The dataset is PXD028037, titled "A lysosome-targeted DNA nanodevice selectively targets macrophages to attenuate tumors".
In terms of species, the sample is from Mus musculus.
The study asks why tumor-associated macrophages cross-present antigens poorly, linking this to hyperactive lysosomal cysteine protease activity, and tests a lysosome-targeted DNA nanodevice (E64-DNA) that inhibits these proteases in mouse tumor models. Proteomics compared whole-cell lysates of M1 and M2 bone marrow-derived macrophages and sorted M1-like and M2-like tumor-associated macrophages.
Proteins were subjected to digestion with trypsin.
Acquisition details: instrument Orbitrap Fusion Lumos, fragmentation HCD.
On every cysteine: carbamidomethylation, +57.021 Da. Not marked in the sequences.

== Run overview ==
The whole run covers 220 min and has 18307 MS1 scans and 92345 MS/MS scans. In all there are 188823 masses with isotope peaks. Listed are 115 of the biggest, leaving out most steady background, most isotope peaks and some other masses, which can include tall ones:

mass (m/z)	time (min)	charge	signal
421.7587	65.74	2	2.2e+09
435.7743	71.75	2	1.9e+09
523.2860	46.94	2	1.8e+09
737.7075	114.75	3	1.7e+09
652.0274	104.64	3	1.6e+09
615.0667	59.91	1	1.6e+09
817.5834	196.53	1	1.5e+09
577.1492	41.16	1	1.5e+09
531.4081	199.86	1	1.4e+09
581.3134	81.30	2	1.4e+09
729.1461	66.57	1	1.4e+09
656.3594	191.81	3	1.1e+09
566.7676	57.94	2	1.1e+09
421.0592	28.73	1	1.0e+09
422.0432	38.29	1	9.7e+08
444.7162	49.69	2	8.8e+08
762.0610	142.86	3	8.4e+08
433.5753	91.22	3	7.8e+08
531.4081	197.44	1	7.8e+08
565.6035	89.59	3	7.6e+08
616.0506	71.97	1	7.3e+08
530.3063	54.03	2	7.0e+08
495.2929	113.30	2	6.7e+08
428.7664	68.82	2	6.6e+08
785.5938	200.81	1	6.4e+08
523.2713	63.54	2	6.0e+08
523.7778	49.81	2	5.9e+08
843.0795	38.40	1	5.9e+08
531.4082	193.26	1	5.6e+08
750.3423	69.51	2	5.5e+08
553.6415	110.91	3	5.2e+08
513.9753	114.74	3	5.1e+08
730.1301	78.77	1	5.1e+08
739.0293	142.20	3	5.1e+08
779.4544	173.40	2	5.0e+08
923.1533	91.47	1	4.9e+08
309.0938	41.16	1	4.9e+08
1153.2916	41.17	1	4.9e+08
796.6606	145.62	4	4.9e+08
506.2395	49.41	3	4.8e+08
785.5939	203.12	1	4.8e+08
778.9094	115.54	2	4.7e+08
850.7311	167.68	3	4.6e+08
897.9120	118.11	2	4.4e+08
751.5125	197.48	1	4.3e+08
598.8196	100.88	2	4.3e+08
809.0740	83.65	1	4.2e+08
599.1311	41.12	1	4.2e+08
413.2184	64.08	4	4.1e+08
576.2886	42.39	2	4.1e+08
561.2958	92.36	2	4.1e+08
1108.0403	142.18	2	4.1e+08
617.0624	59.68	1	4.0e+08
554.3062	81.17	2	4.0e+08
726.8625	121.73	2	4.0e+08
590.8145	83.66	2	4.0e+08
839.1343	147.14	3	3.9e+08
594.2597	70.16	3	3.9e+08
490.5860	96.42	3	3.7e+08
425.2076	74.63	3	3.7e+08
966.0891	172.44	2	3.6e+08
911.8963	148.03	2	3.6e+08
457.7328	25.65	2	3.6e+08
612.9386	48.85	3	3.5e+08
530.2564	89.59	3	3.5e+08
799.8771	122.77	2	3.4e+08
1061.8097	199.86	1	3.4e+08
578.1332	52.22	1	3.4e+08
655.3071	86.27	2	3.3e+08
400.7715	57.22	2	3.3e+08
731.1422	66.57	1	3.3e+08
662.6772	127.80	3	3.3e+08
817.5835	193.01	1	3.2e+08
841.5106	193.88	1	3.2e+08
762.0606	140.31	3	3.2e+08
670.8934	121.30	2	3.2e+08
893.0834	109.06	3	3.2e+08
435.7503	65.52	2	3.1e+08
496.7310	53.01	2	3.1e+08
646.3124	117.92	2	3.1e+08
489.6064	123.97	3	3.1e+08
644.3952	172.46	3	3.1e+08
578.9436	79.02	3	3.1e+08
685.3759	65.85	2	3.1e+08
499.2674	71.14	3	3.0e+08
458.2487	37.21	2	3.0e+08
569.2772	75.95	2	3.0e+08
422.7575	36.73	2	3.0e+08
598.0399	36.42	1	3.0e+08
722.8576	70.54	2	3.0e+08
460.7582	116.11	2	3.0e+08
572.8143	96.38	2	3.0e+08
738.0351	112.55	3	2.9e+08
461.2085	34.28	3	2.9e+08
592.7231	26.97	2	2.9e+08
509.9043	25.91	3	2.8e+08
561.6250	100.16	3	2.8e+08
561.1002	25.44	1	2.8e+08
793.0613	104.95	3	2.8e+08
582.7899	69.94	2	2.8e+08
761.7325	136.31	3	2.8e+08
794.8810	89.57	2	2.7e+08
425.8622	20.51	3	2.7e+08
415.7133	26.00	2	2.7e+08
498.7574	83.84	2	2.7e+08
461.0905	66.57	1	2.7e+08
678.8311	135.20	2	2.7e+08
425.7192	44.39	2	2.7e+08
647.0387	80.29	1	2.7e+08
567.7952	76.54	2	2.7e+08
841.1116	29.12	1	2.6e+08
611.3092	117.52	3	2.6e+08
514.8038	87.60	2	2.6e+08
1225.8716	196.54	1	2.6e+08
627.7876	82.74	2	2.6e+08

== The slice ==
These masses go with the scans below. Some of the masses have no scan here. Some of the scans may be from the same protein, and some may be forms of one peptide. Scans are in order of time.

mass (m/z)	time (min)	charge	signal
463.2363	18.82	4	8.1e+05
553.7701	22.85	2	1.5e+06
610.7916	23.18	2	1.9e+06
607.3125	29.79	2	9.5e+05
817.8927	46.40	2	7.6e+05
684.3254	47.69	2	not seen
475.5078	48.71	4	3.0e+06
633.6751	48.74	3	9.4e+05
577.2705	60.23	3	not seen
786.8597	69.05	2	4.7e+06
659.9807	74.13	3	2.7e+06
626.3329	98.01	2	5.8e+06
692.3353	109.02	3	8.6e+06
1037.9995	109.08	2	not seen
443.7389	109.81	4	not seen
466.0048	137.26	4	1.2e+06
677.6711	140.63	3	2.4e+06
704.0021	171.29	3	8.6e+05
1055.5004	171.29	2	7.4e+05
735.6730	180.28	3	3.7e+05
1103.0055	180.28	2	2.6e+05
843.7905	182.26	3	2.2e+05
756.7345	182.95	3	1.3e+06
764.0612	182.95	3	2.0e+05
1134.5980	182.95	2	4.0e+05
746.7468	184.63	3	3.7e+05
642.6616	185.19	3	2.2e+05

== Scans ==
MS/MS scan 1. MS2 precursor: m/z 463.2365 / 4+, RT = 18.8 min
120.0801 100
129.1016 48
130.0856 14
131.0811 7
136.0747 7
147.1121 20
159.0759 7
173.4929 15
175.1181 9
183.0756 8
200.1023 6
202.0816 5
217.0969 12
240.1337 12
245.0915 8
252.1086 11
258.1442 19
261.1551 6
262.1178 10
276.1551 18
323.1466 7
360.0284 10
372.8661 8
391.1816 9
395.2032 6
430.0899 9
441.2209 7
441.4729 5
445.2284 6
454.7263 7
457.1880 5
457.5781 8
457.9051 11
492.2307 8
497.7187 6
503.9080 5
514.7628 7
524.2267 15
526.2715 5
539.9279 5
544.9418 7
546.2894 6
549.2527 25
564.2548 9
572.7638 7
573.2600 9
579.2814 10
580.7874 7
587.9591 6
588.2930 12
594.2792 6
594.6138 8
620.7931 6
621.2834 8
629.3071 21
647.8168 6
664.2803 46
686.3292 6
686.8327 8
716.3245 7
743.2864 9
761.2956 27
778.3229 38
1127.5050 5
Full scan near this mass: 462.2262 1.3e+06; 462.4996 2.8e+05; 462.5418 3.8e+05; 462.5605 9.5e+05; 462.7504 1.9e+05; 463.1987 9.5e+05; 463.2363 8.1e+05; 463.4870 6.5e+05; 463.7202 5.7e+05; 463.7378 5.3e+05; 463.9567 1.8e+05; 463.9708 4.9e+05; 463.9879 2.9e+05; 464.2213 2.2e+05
Likeliest peptide: AQEKVHEMEKEHLNK (very likely, 90%)
Fragment annotation: 129.1016 is y_1-H2O+, 130.0856 is y_1-NH3+, 131.0811 is y_2++, 147.1121 is y_1+, 183.0756 is b_2-NH3+, 200.1023 is b_2+, 261.1551 is y_2+, 514.7628 is y_8++, 579.2814 is y_9++, 647.8168 is y_10++

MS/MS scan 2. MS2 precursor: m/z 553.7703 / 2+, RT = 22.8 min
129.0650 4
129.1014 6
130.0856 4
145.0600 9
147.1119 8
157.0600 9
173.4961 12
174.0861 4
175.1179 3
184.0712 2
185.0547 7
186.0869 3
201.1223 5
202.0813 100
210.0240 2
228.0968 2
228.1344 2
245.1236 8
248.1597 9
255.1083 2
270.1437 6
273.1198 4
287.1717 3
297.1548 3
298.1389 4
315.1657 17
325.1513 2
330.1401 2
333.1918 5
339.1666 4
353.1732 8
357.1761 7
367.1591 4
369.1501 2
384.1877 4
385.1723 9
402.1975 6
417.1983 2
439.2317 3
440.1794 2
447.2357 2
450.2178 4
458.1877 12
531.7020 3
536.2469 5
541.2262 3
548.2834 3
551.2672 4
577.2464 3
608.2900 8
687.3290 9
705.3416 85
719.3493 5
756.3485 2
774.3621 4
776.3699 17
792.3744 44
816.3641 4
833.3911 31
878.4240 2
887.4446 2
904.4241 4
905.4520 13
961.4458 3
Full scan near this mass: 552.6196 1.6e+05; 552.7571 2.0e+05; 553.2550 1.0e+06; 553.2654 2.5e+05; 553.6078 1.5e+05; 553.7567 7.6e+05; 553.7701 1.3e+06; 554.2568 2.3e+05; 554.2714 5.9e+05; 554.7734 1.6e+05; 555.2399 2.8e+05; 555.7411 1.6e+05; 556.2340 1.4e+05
Likeliest peptide: SNLSPGTSDTK (near certain, 99%)
Fragment annotation: 129.1014 is y_1-H2O+, 130.0856 is y_1-NH3+, 147.1119 is y_1+, 174.0861 is a_2+, 184.0712 is b_2-H2O+, 185.0547 is b_2-NH3+, 201.1223 is internal-LS, 202.0813 is b_2+, 228.1344 is internal-NL, 248.1597 is y_2+, 287.1717 is a_3+, 297.1548 is b_3-H2O+, 298.1389 is b_3-NH3+, 315.1657 is b_3+, 353.1732 is y_7++, 384.1877 is b_4-H2O+, 385.1723 is b_4-NH3+, 402.1975 is b_4+, 450.2178 is y_4+, 458.1877 is internal-PGTSD, 551.2672 is y_5+, 608.2900 is y_6+, 687.3290 is y_7-H2O+, 705.3416 is y_7+, 774.3621 is y_8-H2O+, 792.3744 is y_8+, 887.4446 is y_9-H2O+, 905.4520 is y_9+

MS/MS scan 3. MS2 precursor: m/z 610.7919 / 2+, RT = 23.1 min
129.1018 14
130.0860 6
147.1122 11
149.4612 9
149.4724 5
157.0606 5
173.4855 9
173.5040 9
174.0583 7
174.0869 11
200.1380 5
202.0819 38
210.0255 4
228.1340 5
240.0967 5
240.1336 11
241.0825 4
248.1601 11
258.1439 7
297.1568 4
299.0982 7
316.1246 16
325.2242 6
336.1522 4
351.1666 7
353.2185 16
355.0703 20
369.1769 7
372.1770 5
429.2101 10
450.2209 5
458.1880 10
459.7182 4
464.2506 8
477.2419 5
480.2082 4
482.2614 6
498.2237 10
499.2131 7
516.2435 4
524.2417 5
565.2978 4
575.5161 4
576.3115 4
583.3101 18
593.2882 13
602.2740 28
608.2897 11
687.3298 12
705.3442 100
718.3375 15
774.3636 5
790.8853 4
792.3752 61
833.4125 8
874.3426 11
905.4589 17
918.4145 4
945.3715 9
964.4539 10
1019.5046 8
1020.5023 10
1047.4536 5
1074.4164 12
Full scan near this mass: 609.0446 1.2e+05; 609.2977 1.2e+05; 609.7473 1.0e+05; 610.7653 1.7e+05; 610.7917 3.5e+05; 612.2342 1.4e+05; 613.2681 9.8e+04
Relative to scan 2, the neutral mass is about 114.04 Da heavier. Shared peaks include that scan's y_1+, y_2+, y_4+, y_6+, y_7+, y_8+ and y_9+. Moved by the same mass: that scan's b_2+ to 316.1246 (b_3+ here), b_3+ to 429.2101 (b_4+ here), b_4+ to 516.2435 (b_5+ here).
Likeliest peptide: NSNLSPGTSDTK (near certain, 99%)
Fragment annotation: 129.1018 is y_1-H2O+, 130.0860 is y_1-NH3+, 147.1122 is y_1+, 174.0869 is a_2+, 200.1380 is internal-NL-CO, 202.0819 is b_2+, 228.1340 is internal-NL, 248.1601 is y_2+, 299.0982 is b_3-NH3+, 316.1246 is b_3+, 429.2101 is b_4+, 450.2209 is y_4+, 458.1880 is internal-PGTSD, 498.2237 is b_5-H2O+, 499.2131 is b_5-NH3+, 516.2435 is b_5+, 602.2740 is p-NH3++, 608.2897 is y_6+, 687.3298 is y_7-H2O+, 705.3442 is y_7+, 774.3636 is y_8-H2O+, 792.3752 is y_8+, 905.4589 is y_9+, 1019.5046 is y_10+, 1020.5023 is y_10+ isotope

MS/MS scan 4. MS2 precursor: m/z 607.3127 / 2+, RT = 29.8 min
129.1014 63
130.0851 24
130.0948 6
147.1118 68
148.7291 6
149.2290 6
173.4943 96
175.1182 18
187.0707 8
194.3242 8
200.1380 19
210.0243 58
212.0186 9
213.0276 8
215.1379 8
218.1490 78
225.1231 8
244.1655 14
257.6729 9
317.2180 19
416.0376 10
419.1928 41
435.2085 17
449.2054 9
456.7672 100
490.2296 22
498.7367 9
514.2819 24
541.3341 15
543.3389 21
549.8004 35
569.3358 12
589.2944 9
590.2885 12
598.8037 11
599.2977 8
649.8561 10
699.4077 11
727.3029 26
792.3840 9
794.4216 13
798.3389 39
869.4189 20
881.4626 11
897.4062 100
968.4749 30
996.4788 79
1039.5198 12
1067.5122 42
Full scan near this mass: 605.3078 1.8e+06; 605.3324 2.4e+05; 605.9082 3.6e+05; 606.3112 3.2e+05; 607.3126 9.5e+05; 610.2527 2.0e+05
Likeliest peptide: DAN(deam)GRPDAVVAK (near certain, 98%)
Fragment annotation: 129.1014 is y_1-H2O+, 130.0851 is y_1-NH3+, 147.1118 is y_1+, 187.0707 is b_2+, 200.1380 is y_2-H2O+, 218.1490 is y_2+, 317.2180 is y_3+, 449.2054 is b_9++, 456.7672 is y_9++, 490.2296 is b_10-NH3++, 498.7367 is b_10++, 514.2819 is y_10++, 549.8004 is y_11++, 598.8037 is p-NH3++, 699.4077 is y_7+, 727.3029 is b_7+, 798.3389 is b_8+, 897.4062 is b_9+, 968.4749 is a_10+, 996.4788 is b_10+, 1039.5198 is a_11+, 1067.5122 is b_11+

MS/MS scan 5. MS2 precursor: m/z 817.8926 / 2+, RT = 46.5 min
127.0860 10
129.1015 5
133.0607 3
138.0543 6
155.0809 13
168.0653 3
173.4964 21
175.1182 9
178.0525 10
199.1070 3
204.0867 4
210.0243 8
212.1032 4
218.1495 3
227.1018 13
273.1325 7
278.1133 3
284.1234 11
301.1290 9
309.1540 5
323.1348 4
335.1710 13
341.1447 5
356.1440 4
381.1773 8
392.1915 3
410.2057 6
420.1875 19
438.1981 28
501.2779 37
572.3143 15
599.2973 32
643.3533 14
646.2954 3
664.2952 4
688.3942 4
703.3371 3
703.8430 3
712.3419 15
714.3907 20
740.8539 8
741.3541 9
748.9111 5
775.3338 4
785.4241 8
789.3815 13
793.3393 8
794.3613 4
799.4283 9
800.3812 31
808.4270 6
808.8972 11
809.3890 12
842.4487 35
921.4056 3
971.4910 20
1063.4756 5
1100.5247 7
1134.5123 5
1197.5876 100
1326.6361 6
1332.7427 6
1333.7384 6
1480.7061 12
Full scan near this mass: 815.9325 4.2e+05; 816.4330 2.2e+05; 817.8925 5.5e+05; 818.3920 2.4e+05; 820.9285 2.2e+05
Likeliest peptide: GPGPEPEEGAAAAPASAR (near certain, 99%)
Fragment annotation: 127.0860 is a_2+, 155.0809 is b_2+, 175.1182 is y_1+, 199.1070 is internal-PE-CO, 212.1032 is b_3+, 227.1018 is internal-PE, 284.1234 is internal-GPE, 309.1540 is b_4+, 356.1440 is internal-EPE, 381.1773 is internal-PGPE, 410.2057 is a_5+, 420.1875 is b_5-H2O+, 438.1981 is b_5+, 501.2779 is y_5+, 572.3143 is y_6+, 599.2973 is y_13++, 643.3533 is y_7+, 664.2952 is b_7+, 703.3371 is y_15-H2O++, 703.8430 is y_15-H2O++ isotope, 712.3419 is y_15++, 714.3907 is y_8+, 740.8539 is y_16++, 741.3541 is y_16++ isotope, 775.3338 is b_8-H2O+, 785.4241 is y_9+, 789.3815 is y_17++, 793.3393 is b_8+, 808.8972 is p-H2O++, 809.3890 is p-NH3++, 842.4487 is y_10+, 921.4056 is b_10+, 971.4910 is y_11+, 1063.4756 is b_12+, 1100.5247 is y_12+, 1134.5123 is b_13+, 1197.5876 is y_13+, 1326.6361 is y_14+, 1480.7061 is y_16+

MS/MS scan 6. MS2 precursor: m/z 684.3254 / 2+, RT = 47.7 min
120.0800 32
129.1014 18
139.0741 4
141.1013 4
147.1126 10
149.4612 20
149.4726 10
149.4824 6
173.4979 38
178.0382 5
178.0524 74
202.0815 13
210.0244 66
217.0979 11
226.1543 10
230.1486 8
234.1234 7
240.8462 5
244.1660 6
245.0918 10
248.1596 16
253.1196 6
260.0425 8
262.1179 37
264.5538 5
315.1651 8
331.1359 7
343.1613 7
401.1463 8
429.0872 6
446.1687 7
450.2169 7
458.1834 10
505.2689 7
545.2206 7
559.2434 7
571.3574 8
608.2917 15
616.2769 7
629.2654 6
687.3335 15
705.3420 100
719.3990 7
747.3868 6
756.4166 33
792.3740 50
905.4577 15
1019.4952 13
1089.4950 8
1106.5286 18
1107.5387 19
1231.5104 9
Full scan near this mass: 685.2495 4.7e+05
Relative to scan 3, this peptide measures about 147.07 Da heavier. The peaks in common include scan 3's y_1+, y_2+, y_4+, y_6+, y_7+, y_8+, y_9+ and y_10+.
Likeliest peptide: FNSNLSPGTSDTK (near certain, 99%)
Fragment annotation: 120.0800 is imm. F, 129.1014 is y_1-H2O+, 147.1126 is y_1+, 202.0815 is internal-NS, 230.1486 is y_2-H2O+, 234.1234 is a_2+, 245.0918 is b_2-NH3+, 248.1596 is y_2+, 262.1179 is b_2+, 315.1651 is internal-SNL, 331.1359 is b_3-H2O+, 343.1613 is internal-SPGT, 446.1687 is b_4-NH3+, 450.2169 is y_4+, 458.1834 is internal-PGTSD, 559.2434 is b_5-NH3+, 608.2917 is y_6+, 687.3335 is y_7-H2O+, 705.3420 is y_7+, 792.3740 is y_8+, 905.4577 is y_9+, 1019.4952 is y_10+, 1089.4950 is y_11-NH3+, 1106.5286 is y_11+, 1107.5387 is y_11+ isotope

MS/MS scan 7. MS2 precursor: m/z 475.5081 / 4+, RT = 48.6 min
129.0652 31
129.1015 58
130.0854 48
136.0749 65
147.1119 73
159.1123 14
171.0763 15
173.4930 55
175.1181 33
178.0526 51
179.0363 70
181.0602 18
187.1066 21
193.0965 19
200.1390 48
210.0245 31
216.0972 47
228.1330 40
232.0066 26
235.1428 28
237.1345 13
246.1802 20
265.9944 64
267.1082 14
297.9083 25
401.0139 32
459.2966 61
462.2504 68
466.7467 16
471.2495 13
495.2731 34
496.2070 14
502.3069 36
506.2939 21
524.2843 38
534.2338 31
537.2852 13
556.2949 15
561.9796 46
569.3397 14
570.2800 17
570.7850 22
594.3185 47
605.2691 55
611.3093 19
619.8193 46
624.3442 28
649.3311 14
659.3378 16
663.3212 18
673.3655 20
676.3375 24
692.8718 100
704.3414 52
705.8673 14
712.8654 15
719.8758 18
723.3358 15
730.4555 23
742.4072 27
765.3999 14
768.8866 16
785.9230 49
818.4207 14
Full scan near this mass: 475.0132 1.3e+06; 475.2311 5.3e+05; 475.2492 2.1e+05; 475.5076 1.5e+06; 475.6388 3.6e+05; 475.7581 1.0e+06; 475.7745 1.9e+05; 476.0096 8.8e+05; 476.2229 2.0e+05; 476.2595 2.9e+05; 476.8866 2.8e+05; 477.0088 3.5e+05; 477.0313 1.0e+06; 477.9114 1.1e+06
Likeliest peptide: TNLSVHEDKNRVPYVK (near certain, 99%)
Fragment annotation: 129.1015 is y_1-H2O+, 130.0854 is y_1-NH3+, 136.0749 is imm. Y, 147.1119 is y_1+, 216.0972 is b_2+, 246.1802 is y_2+, 462.2504 is y_11+++, 471.2495 is p-NH3++++, 495.2731 is y_12+++, 502.3069 is y_8++, 506.2939 is y_4+, 524.2843 is y_13+++, 561.9796 is y_14+++, 624.3442 is y_10++, 692.8718 is y_11++, 742.4072 is y_12++, 785.9230 is y_13++, 818.4207 is b_14-H2O++

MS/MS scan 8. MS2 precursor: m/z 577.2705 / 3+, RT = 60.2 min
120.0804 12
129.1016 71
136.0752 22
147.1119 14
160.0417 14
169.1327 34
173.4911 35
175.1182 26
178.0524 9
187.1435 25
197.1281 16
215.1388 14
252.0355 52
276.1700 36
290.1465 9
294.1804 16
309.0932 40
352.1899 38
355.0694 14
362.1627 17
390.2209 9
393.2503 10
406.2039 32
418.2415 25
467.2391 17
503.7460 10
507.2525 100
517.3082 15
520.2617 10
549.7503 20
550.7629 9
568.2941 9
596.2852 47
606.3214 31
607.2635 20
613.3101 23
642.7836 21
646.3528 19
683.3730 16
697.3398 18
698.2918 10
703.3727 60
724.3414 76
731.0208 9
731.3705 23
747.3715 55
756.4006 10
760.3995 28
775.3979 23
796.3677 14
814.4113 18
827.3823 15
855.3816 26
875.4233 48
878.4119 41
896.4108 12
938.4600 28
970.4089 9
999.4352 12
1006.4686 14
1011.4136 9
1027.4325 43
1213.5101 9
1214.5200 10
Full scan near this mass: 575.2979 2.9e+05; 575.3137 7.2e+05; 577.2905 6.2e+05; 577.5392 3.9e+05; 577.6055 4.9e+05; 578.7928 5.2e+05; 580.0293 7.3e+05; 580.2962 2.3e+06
Likeliest peptide: RFYEQMN(deam)GPVTSGSR (near certain, 99%)
Fragment annotation: 120.0804 is imm. F, 136.0752 is imm. Y, 175.1182 is y_1+, 352.1899 is y_7++, 406.2039 is y_4+, 467.2391 is b_3+, 507.2525 is y_5+, 596.2852 is b_4+, 606.3214 is y_6+, 703.3727 is y_7+, 724.3414 is b_5+, 760.3995 is y_8+, 827.3823 is a_6+, 855.3816 is b_6+, 875.4233 is y_9+, 970.4089 is b_7+, 999.4352 is a_8+, 1006.4686 is y_10+, 1027.4325 is b_8+

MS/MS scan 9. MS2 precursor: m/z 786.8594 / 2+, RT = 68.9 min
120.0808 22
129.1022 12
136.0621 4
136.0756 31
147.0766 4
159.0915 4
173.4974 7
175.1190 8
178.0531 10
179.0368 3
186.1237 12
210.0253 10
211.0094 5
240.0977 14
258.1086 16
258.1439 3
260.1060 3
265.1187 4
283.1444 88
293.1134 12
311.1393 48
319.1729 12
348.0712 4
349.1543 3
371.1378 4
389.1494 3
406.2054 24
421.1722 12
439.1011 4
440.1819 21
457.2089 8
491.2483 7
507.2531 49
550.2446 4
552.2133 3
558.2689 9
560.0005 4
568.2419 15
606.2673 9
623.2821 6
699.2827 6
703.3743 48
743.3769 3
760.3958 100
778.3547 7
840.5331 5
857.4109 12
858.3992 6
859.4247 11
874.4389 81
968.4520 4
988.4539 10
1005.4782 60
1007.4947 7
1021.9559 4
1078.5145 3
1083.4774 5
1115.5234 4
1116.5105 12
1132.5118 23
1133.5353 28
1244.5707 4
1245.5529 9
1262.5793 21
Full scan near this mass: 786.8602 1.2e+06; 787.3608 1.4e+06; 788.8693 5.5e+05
Relative to scan 8, the neutral mass is about 157.09 Da lighter. Shared peaks include scan 8's y_1+, y_4+, y_5+, y_7+ and y_8+.
Likeliest peptide: FYEQMNGPVTSGSR (near certain, 99%)
Fragment annotation: 120.0808 is imm. F, 136.0756 is imm. Y, 175.1190 is y_1+, 240.0977 is internal-EQ-H2O, 258.1086 is internal-EQ, 260.1060 is internal-QM, 265.1187 is internal-YE-CO, 283.1444 is a_2+, 293.1134 is internal-YE, 311.1393 is b_2+, 319.1729 is y_3+, 371.1378 is internal-EQM-H2O, 389.1494 is internal-EQM, 406.2054 is y_4+, 421.1722 is internal-YEQ, 440.1819 is b_3+, 507.2531 is y_5+, 552.2133 is internal-YEQM, 558.2689 is y_11-H2O++, 568.2419 is b_4+, 623.2821 is y_12-NH3++, 699.2827 is b_5+, 703.3743 is y_7+, 760.3958 is y_8+, 778.3547 is p-NH3++, 857.4109 is y_9-NH3+, 874.4389 is y_9+, 988.4539 is y_10-NH3+, 1005.4782 is y_10+, 1115.5234 is y_11-H2O+, 1116.5105 is y_11-NH3+, 1133.5353 is y_11+, 1244.5707 is y_12-H2O+, 1245.5529 is y_12-NH3+, 1262.5793 is y_12+

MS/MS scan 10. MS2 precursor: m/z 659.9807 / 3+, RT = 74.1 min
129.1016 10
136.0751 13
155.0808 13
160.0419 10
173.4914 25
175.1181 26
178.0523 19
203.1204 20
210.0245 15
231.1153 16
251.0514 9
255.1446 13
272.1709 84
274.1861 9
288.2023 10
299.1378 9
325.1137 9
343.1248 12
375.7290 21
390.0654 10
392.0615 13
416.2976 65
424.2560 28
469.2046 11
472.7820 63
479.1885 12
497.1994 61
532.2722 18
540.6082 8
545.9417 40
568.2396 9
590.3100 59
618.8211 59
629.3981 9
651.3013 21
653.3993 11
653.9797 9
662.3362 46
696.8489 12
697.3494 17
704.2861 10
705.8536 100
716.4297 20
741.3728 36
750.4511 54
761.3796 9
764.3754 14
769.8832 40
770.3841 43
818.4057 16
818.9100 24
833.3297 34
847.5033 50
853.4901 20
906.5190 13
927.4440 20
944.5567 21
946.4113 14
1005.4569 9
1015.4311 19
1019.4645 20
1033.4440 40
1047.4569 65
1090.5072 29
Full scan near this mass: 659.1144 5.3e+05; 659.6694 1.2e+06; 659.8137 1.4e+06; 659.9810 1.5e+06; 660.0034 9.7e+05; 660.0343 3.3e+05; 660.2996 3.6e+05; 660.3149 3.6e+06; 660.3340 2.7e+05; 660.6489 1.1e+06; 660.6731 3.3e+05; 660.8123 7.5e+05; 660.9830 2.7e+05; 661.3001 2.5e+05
Likeliest peptide: (pyro)-QSSGPGASSGPGGDHSELIVR (near certain, 99%)
Fragment annotation: 175.1181 is y_1+, 274.1861 is y_2+, 299.1378 is internal-SGPG, 325.1137 is b_4-H2O+, 343.1248 is b_4+, 469.2046 is a_6+, 479.1885 is b_6-H2O+, 497.1994 is b_6+, 568.2396 is b_7+, 590.3100 is y_11++, 618.8211 is y_12++, 629.3981 is y_5+, 653.9797 is p-H2O+++, 662.3362 is y_13++, 696.8489 is y_14-H2O++, 697.3494 is y_14-H2O++ isotope, 705.8536 is y_14++, 716.4297 is y_6+, 741.3728 is y_15++, 769.8832 is y_16++, 770.3841 is y_16++ isotope, 818.4057 is y_17++, 818.9100 is y_17++ isotope, 853.4901 is y_7+

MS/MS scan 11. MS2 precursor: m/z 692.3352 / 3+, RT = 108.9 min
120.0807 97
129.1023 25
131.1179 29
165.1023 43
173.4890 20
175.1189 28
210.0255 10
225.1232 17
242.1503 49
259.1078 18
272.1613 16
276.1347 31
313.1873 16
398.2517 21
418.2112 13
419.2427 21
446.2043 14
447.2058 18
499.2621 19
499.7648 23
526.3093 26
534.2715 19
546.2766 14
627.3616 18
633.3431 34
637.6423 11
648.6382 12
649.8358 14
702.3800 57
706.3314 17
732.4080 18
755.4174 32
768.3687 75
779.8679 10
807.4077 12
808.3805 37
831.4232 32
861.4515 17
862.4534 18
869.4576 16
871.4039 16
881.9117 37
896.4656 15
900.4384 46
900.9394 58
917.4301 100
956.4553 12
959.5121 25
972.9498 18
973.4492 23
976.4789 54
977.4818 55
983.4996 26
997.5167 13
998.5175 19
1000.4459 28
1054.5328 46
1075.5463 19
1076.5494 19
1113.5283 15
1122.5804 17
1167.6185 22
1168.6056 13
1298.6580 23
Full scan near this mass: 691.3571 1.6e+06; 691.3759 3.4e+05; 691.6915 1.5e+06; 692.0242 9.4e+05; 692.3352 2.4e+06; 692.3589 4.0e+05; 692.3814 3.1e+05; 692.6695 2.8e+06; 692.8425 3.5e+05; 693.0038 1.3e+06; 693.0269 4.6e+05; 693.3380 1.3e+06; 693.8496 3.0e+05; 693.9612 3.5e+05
Likeliest peptide: FQGEDTVMIASKPYAFDR (near certain, 99%)
Fragment annotation: 120.0807 is imm. F, 175.1189 is y_1+, 259.1078 is b_2-NH3+, 272.1613 is internal-IAS, 276.1347 is b_2+, 313.1873 is internal-SKP, 649.8358 is y_11++, 768.3687 is y_6+, 807.4077 is y_14++, 896.4656 is y_7+, 900.4384 is y_16++, 900.9394 is y_16++ isotope, 983.4996 is y_8+, 1054.5328 is y_9+, 1167.6185 is y_10+, 1298.6580 is y_11+
Apparently also in the isolation window: RLQQTQNQVDEVVDIMR, 3+, precursor 691.36. Ions: 398.2517 is b_3+, 419.2427 is y_3+, 526.3093 is b_4+, 534.2715 is y_4+, 627.3616 is b_5+, 633.3431 is y_5+, 732.4080 is y_6+, 755.4174 is b_6+, 861.4515 is y_7+, 869.4576 is b_7+, 976.4789 is y_8+, 997.5167 is b_8+, 1075.5463 is y_9+

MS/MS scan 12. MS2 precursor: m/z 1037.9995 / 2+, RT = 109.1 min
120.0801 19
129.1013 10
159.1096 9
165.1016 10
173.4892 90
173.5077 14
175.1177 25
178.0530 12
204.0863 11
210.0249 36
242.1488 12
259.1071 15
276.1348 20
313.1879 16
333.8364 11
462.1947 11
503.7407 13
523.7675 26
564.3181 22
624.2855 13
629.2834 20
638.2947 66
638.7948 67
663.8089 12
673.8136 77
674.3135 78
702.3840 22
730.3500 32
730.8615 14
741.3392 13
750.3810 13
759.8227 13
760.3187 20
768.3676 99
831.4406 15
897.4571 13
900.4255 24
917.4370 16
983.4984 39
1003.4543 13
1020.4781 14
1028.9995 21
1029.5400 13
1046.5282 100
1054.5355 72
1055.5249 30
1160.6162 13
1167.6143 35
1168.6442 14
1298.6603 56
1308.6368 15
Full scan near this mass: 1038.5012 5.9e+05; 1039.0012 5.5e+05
The same neutral mass as scan 11, at another charge and at about the same time. Recurring here: that scan's b_2+, y_1+, y_6+, y_8+, y_9+, y_10+, y_11+ and y_16++.
Likeliest peptide: FQGEDTVMIASKPYAFDR (very likely, 90%)
Fragment annotation: 120.0801 is imm. F, 175.1177 is y_1+, 259.1071 is b_2-NH3+, 276.1348 is b_2+, 313.1879 is internal-SKP, 462.1947 is b_4+, 760.3187 is b_7-NH3+, 768.3676 is y_6+, 900.4255 is y_16++, 983.4984 is y_8+, 1003.4543 is b_9-H2O+, 1028.9995 is p-H2O++, 1054.5355 is y_9+, 1167.6143 is y_10+, 1298.6603 is y_11+

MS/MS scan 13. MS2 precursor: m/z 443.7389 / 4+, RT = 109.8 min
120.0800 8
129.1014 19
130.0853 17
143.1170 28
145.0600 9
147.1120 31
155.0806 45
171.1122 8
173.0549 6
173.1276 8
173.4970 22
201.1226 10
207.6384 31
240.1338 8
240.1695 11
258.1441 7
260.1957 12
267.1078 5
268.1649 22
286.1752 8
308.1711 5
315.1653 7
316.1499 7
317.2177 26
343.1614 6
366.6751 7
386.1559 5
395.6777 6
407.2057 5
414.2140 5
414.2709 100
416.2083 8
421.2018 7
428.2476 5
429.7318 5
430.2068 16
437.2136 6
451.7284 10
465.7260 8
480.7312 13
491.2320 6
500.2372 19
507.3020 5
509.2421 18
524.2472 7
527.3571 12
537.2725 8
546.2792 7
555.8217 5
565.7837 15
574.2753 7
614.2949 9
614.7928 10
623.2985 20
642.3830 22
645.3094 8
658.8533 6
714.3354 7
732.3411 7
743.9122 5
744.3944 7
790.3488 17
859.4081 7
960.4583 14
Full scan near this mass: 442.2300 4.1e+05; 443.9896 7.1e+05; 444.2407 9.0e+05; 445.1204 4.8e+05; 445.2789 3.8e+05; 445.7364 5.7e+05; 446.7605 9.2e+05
Likeliest peptide: N(deam)GIGIHEHASIDLPGIK (near certain, 98%)
Fragment annotation: 129.1014 is y_1-H2O+, 130.0853 is y_1-NH3+, 143.1170 is internal-GI-CO, 145.0600 is a_2+, 147.1120 is y_1+, 155.0806 is internal-PG, 171.1122 is internal-GI, 173.0549 is b_2+, 173.1276 is internal-SI-CO, 201.1226 is internal-SI, 207.6384 is y_4++, 258.1441 is a_3+, 260.1957 is y_2+, 267.1078 is internal-HE, 268.1649 is internal-LPG, 308.1711 is internal-GIH, 315.1653 is a_4+, 316.1499 is internal-SID, 317.2177 is y_3+, 343.1614 is b_4+, 414.2709 is y_4+, 421.2018 is b_8-H2O++, 430.2068 is b_8++, 437.2136 is internal-GIHE, 465.7260 is b_9++, 500.2372 is b_10-H2O++, 509.2421 is b_10++, 527.3571 is y_5+, 565.7837 is b_11++, 614.2949 is b_12-H2O++, 614.7928 is b_12-H2O++ isotope, 623.2985 is b_12++, 642.3830 is y_6+, 658.8533 is y_12++, 743.9122 is y_14++, 859.4081 is b_8+

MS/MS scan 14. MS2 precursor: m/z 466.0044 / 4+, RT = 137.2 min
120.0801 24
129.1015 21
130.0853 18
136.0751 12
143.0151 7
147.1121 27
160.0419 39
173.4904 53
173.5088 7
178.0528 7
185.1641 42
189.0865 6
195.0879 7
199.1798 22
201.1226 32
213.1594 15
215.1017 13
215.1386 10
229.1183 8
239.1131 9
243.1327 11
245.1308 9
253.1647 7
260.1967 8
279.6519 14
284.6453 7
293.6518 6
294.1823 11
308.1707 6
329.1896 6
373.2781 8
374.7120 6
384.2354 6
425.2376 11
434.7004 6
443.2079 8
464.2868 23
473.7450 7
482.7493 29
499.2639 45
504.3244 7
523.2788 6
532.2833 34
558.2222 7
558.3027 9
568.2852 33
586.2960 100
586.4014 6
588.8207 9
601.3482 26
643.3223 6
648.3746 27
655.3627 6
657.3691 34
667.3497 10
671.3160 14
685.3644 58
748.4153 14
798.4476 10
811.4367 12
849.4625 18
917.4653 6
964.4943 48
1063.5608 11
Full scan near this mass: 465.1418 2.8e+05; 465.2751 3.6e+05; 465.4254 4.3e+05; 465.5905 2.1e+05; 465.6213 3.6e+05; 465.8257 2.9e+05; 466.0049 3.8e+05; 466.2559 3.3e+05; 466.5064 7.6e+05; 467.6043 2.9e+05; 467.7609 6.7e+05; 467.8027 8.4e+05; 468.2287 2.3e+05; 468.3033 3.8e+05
Likeliest peptide: LRNDSVIVDTFHGLFK (near certain, 99%)
Fragment annotation: 120.0801 is imm. F, 129.1015 is y_1-H2O+, 130.0853 is y_1-NH3+, 147.1121 is y_1+, 185.1641 is internal-VI-CO, 195.0879 is internal-HG, 201.1226 is y_5+++, 213.1594 is internal-VI, 215.1017 is internal-VD, 253.1647 is b_2-NH3+, 284.6453 is b_5-H2O++, 293.6518 is b_5++, 294.1823 is y_2+, 308.1707 is internal-HGL, 374.7120 is y_6++, 384.2354 is b_3+, 425.2376 is y_7++, 443.2079 is internal-TFHG, 464.2868 is y_4+, 473.7450 is y_8-H2O++, 482.7493 is y_8++, 499.2639 is b_4+, 523.2788 is b_14+++, 532.2833 is y_9++, 558.3027 is a_5+, 568.2852 is b_5-H2O+, 586.2960 is b_5+, 588.8207 is y_10++, 601.3482 is y_5+, 657.3691 is a_6+, 667.3497 is b_6-H2O+, 685.3644 is b_6+, 748.4153 is y_6+, 798.4476 is b_7+, 849.4625 is y_7+, 964.4943 is y_8+, 1063.5608 is y_9+

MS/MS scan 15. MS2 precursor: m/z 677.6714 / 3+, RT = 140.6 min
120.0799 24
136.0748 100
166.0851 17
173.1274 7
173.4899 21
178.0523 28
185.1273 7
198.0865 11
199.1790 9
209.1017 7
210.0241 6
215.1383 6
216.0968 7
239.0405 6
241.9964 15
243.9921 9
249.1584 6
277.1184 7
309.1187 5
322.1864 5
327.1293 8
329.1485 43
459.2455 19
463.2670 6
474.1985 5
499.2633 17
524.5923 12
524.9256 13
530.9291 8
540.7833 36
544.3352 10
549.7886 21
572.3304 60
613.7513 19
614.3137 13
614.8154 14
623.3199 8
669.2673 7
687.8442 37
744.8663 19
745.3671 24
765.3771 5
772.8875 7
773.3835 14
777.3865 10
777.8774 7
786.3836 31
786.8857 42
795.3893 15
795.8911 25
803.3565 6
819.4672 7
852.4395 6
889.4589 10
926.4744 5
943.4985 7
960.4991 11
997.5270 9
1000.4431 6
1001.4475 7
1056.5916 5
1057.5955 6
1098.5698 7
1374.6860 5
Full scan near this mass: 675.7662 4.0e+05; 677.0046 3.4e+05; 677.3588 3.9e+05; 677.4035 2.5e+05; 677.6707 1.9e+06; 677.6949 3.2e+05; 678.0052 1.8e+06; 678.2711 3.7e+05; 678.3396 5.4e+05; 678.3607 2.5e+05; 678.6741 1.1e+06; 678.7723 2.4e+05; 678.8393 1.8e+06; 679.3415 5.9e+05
Likeliest peptide: HALHIPQEATFENTLYF (near certain, 99%)
Fragment annotation: 120.0799 is imm. F, 136.0748 is imm. Y, 166.0851 is y_1+, 185.1273 is internal-AL, 198.0865 is internal-NT-H2O, 209.1017 is b_2+, 215.1383 is internal-TL, 216.0968 is internal-NT, 277.1184 is internal-FE, 322.1864 is b_3+, 329.1485 is y_2+, 459.2455 is b_4+, 499.2633 is b_9++, 540.7833 is b_10-H2O++, 544.3352 is a_5+, 549.7886 is b_10++, 572.3304 is b_5+, 614.3137 is b_11-H2O++, 614.8154 is b_11-NH3++, 623.3199 is b_11++, 687.8442 is b_12++, 744.8663 is b_13++, 745.3671 is b_13++ isotope, 786.3836 is b_14-H2O++, 786.8857 is b_14-NH3++, 795.3893 is b_14++, 795.8911 is b_14++ isotope, 926.4744 is b_8+, 997.5270 is b_9+, 1098.5698 is b_10+, 1374.6860 is b_12+

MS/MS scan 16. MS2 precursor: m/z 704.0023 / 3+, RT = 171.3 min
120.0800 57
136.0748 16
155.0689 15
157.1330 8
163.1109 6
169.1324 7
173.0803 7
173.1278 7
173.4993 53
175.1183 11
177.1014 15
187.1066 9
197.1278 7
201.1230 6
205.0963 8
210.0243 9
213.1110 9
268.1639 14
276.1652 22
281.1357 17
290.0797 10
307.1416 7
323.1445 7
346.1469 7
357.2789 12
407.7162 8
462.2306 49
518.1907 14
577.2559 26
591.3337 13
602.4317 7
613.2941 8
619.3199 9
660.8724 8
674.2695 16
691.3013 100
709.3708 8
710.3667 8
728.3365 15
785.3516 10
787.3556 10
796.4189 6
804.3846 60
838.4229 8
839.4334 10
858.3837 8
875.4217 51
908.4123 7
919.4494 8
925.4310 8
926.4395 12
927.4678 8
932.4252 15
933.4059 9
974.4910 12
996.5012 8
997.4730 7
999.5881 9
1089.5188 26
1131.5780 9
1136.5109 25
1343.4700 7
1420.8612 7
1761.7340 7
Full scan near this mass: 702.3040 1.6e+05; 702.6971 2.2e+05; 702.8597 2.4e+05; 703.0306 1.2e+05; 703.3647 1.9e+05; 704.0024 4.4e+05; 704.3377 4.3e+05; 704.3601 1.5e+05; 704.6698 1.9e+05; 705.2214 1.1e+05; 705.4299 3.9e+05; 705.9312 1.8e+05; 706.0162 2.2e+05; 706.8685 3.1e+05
Likeliest peptide: GFFGPICEIDVALNDGETR (near certain, 99%)
Fragment annotation: 120.0800 is imm. F, 175.1183 is y_1+, 177.1014 is a_2+, 205.0963 is b_2+, 268.1639 is internal-GPI, 276.1652 is y_2+, 290.0797 is internal-CE, 462.2306 is y_4+, 518.1907 is internal-CEID, 577.2559 is y_5+, 619.3199 is b_6+, 674.2695 is y_6-NH3+, 691.3013 is y_6+, 787.3556 is y_7-NH3+, 804.3846 is y_7+, 858.3837 is y_8-NH3+, 875.4217 is y_8+, 974.4910 is y_9+, 1089.5188 is y_10+, 1136.5109 is b_10+

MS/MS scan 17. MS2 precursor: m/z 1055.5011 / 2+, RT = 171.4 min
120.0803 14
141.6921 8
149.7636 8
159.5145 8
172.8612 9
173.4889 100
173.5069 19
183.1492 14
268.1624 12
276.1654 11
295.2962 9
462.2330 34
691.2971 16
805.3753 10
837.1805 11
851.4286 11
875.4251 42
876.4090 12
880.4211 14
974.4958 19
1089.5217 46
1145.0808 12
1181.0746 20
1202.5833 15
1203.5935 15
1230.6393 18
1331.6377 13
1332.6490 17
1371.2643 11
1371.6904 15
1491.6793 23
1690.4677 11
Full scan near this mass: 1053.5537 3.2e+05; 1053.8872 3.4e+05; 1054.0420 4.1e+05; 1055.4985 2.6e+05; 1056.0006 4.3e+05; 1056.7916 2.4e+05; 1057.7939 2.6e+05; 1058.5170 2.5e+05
The same neutral mass as scan 16, in a different charge state and at about the same time. The peaks in common include scan 16's y_2+, y_4+, y_6+, y_8+, y_9+ and y_10+.
Likeliest peptide: GFFGPICEIDVALNDGETR (near certain, 99%)
Fragment annotation: 120.0803 is imm. F, 276.1654 is y_2+, 462.2330 is y_4+, 691.2971 is y_6+, 875.4251 is y_8+, 974.4958 is y_9+, 1089.5217 is y_10+, 1331.6377 is y_12+, 1332.6490 is y_12+ isotope, 1491.6793 is y_13+

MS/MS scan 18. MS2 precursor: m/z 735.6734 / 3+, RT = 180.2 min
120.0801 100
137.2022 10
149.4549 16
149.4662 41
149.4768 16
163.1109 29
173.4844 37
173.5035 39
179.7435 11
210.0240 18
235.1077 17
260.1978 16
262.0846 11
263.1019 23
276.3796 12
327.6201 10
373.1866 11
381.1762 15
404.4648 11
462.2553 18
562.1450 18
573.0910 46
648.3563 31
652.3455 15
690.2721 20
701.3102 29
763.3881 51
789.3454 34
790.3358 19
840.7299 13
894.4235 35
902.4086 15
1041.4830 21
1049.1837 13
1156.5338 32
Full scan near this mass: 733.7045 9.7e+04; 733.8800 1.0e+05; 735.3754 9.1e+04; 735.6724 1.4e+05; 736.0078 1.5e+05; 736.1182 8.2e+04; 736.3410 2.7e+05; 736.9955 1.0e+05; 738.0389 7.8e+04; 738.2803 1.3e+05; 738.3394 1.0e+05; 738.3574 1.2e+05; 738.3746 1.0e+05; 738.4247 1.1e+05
Likeliest peptide: LQQCCVLFDFMDSVSDLK (near certain, 99%)
Fragment annotation: 120.0801 is imm. F, 235.1077 is internal-FD-CO, 260.1978 is y_2+, 263.1019 is internal-FD, 373.1866 is y_7-H2O++, 462.2553 is y_4+, 648.3563 is y_6+, 690.2721 is b_5+, 763.3881 is y_7+, 789.3454 is b_6+, 894.4235 is y_8+, 902.4086 is b_7+, 1041.4830 is y_9+, 1156.5338 is y_10+

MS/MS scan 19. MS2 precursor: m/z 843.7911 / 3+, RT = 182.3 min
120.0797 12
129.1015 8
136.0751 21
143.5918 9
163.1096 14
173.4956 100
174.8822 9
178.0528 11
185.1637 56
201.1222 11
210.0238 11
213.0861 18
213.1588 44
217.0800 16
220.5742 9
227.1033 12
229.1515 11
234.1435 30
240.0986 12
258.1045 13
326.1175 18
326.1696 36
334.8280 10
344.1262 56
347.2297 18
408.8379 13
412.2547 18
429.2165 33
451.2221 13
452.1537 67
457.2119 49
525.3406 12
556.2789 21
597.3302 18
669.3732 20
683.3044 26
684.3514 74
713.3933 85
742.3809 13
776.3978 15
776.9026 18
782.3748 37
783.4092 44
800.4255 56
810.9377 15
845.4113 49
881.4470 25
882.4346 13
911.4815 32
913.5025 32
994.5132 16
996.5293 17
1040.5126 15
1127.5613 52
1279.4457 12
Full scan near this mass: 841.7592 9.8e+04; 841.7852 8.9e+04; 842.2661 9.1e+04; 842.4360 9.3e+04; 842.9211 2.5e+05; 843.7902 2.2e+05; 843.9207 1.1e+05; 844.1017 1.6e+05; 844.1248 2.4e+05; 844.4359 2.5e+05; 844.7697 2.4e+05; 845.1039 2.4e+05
Likeliest peptide: LVQAIQATAETVYDILSPASPVSR (very likely, 90%)
Fragment annotation: 136.0751 is imm. Y, 185.1637 is a_2+, 213.1588 is b_2+, 412.2547 is b_4+, 525.3406 is b_5+, 713.3933 is y_7+, 800.4255 is y_8+, 913.5025 is y_9+

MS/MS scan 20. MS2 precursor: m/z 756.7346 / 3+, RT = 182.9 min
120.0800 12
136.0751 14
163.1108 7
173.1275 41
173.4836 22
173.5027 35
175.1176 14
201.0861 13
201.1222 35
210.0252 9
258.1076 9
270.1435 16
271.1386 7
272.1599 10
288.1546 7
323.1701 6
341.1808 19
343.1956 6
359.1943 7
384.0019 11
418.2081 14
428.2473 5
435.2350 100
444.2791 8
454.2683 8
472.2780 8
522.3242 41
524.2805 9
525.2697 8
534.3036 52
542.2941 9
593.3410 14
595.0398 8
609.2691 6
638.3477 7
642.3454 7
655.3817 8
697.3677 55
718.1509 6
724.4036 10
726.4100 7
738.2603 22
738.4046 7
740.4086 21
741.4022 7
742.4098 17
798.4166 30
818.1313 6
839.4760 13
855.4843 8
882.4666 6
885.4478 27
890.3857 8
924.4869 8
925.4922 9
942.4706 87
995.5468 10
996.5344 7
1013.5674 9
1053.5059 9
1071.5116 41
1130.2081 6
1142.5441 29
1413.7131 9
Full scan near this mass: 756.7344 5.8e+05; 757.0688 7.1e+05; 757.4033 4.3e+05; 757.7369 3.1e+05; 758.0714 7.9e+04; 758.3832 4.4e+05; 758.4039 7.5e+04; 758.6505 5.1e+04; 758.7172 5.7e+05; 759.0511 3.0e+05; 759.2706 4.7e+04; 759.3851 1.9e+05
Likeliest peptide: SLSALGNVISALAEGSTYVPYR (near certain, 99%)
Fragment annotation: 136.0751 is imm. Y, 173.1275 is a_2+, 175.1176 is y_1+, 201.0861 is internal-AE, 201.1222 is b_2+, 258.1076 is internal-AEG, 270.1435 is b_3-H2O+, 271.1386 is internal-GNV, 272.1599 is internal-LSA, 288.1546 is b_3+, 341.1808 is b_4-H2O+, 343.1956 is internal-SALA, 359.1943 is b_4+, 418.2081 is y_3-NH3+, 435.2350 is y_3+, 444.2791 is a_5+, 454.2683 is b_5-H2O+, 472.2780 is b_5+, 534.3036 is y_4+, 697.3677 is y_5+, 724.4036 is b_8-H2O+, 742.4098 is b_8+, 798.4166 is y_6+, 855.4843 is b_9+, 885.4478 is y_7+, 925.4922 is b_10-NH3+, 942.4706 is y_8+, 995.5468 is b_11-H2O+, 996.5344 is b_11-NH3+, 1013.5674 is b_11+, 1053.5059 is y_9-H2O+, 1071.5116 is y_9+, 1142.5441 is y_10+, 1413.7131 is y_13+

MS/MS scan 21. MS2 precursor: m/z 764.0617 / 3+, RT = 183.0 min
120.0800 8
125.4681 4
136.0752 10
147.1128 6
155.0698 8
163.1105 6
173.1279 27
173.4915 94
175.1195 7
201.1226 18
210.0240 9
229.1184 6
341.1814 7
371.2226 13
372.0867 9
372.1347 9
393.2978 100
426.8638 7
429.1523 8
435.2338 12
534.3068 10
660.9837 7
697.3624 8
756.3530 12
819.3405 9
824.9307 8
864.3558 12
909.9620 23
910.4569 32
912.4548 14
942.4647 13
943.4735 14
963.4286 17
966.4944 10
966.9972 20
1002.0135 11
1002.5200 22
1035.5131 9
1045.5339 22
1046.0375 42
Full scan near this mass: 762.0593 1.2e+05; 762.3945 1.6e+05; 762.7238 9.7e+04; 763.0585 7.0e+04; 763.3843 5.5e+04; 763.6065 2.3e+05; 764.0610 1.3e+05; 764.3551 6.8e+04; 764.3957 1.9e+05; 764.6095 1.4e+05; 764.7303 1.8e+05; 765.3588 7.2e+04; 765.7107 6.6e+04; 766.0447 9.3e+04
Likeliest peptide: SLSALGNVISALAEGSTYVPYR, carrying a sodium ion in place of a proton (+21.982 Da) at an undetermined site (toss-up, 40%) / another sequence or form (toss-up, 60%)
Fragment annotation: 136.0752 is imm. Y, 173.1279 is a_2+, 175.1195 is y_1+, 201.1226 is b_2+, 341.1814 is b_4-H2O+, 435.2338 is y_3+, 534.3068 is y_4+, 697.3624 is y_5+, 909.9620 is y_17++, 910.4569 is y_17++ isotope, 942.4647 is y_8+, 943.4735 is y_8+ isotope, 966.4944 is y_18++, 966.9972 is y_18++ isotope, 1002.0135 is y_19++, 1002.5200 is y_19++ isotope, 1045.5339 is y_20++, 1046.0375 is y_20++ isotope

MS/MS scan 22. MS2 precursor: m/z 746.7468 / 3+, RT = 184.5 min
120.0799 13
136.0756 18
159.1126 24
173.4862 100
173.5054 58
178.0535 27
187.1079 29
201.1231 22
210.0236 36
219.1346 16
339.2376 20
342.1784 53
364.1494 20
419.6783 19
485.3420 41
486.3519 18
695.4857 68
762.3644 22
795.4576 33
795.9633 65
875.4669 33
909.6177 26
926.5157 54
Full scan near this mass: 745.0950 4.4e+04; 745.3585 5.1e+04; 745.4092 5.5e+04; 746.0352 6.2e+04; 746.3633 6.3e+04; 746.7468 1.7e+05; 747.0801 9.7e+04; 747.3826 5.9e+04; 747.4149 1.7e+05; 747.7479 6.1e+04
Likeliest peptide: VSVTFDPFCYLTLPLPLKK (very likely, 90%)
Fragment annotation: 120.0799 is imm. F, 136.0756 is imm. Y, 159.1126 is a_2+, 187.1079 is b_2+, 339.2376 is internal-PLK, 364.1494 is internal-TFD, 485.3420 is y_4+, 695.4857 is y_6+, 795.4576 is y_13++, 909.6177 is y_8+, 926.5157 is y_15++

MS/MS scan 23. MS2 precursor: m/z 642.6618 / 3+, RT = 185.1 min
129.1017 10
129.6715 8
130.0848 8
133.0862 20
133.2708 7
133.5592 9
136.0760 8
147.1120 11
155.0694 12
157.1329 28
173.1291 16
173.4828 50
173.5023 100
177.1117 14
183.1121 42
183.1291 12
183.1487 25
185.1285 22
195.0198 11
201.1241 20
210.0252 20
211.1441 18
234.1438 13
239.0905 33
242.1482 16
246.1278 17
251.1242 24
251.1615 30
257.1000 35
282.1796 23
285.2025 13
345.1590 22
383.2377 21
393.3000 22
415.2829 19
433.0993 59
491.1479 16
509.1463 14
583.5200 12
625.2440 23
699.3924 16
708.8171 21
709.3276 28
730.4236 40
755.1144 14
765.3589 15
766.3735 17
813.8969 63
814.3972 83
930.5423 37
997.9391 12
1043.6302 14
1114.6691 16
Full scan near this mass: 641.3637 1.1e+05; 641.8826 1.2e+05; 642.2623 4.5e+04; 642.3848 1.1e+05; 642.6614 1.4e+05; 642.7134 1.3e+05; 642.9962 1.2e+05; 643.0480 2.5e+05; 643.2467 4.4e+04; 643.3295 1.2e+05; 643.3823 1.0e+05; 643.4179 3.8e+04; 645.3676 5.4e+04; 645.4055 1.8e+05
Likeliest peptide: VTVPLMGAISDLCEALSK plus a sodium ion in place of a proton (+21.982 Da), site not determined (toss-up, 40%) / another sequence or form (toss-up, 60%)
Fragment annotation: 129.1017 is y_1-H2O+, 130.0848 is y_1-NH3+, 147.1120 is y_1+, 173.1291 is a_2+, 183.1121 is b_2-H2O+, 201.1241 is b_2+, 234.1438 is y_2+, 282.1796 is b_3-H2O+, 708.8171 is y_13++, 765.3589 is y_14++, 813.8969 is y_15++, 814.3972 is y_15++ isotope

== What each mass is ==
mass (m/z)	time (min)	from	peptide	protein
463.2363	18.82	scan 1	AQEKVHEMEKEHLNK	Kif5b
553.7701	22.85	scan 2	SNLSPGTSDTK	Mrc1
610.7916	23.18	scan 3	NSNLSPGTSDTK	Mrc1
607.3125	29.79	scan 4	DAN(deam)GRPDAVVAK	Usp4
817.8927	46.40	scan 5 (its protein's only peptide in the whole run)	GPGPEPEEGAAAAPASAR	Mapkapk2 (rests on one peptide)
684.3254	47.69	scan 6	FNSNLSPGTSDTK	Mrc1
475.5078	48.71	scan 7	TNLSVHEDKNRVPYVK	Kif5b
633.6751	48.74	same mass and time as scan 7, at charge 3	TNLSVHEDKNRVPYVK	Kif5b
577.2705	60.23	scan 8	RFYEQMN(deam)GPVTSGSR	Eef1d
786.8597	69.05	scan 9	FYEQMNGPVTSGSR	Eef1d
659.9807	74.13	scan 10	(pyro)-QSSGPGASSGPGGDHSELIVR	a variant or close relative of Eef1d
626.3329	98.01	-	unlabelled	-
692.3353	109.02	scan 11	FQGEDTVMIASKPYAFDR	Kif5b
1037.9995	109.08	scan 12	FQGEDTVMIASKPYAFDR	Kif5b
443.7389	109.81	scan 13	N(deam)GIGIHEHASIDLPGIK	Ddb1
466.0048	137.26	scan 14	LRNDSVIVDTFHGLFK	Usp4
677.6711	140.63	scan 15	HALHIPQEATFENTLYF	Mrc1
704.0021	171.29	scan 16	GFFGPICEIDVALNDGETR	Vps26a
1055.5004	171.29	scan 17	GFFGPICEIDVALNDGETR	Vps26a
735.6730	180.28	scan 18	LQQCCVLFDFMDSVSDLK	Ppp2r5a
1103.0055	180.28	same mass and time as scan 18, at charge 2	LQQCCVLFDFMDSVSDLK	Ppp2r5a
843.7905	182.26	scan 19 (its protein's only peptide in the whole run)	LVQAIQATAETVYDILSPASPVSR	Atg2a (rests on one peptide)
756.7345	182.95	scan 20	SLSALGNVISALAEGSTYVPYR	Kif5b
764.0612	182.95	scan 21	SLSALGNVISALAEGSTYVPYR with a sodium ion in place of a proton (+21.982 Da); the site is not settled (only a guess)	Kif5b, if the peptide is right
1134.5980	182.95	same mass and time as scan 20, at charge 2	SLSALGNVISALAEGSTYVPYR	Kif5b
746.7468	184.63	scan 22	VSVTFDPFCYLTLPLPLKK	Usp4
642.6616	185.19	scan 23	VTVPLMGAISDLCEALSK plus a sodium ion in place of a proton (+21.982 Da), site not determined (only a guess)	Usp4, if the peptide is right

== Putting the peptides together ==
- Scans 1, 7, 11, 12 and 20: 4 peptides of Kinesin-1 heavy chain (Kif5b, Q61768). These scans cover residues 33-50, 151-166, 257-278 and 676-690 of its 963 residues. Scan 21 may belong here too.
- Scans 2, 3, 6 and 15: 4 peptides of Macrophage mannose receptor 1 (Mrc1, Q61830). These scans cover residues 1414-1442 of its 1456 residues.
- Scans 4, 14 and 22: 3 peptides of Ubiquitin carboxyl-terminal hydrolase 4 (Usp4, P35123). These scans cover residues 422-433, 441-456 and 467-485 of its 962 residues. Scan 23 may belong here too.
- Scans 8, 9 and 10: 3 peptides of Elongation factor 1-delta (Eef1d, P57776) or of its close relatives.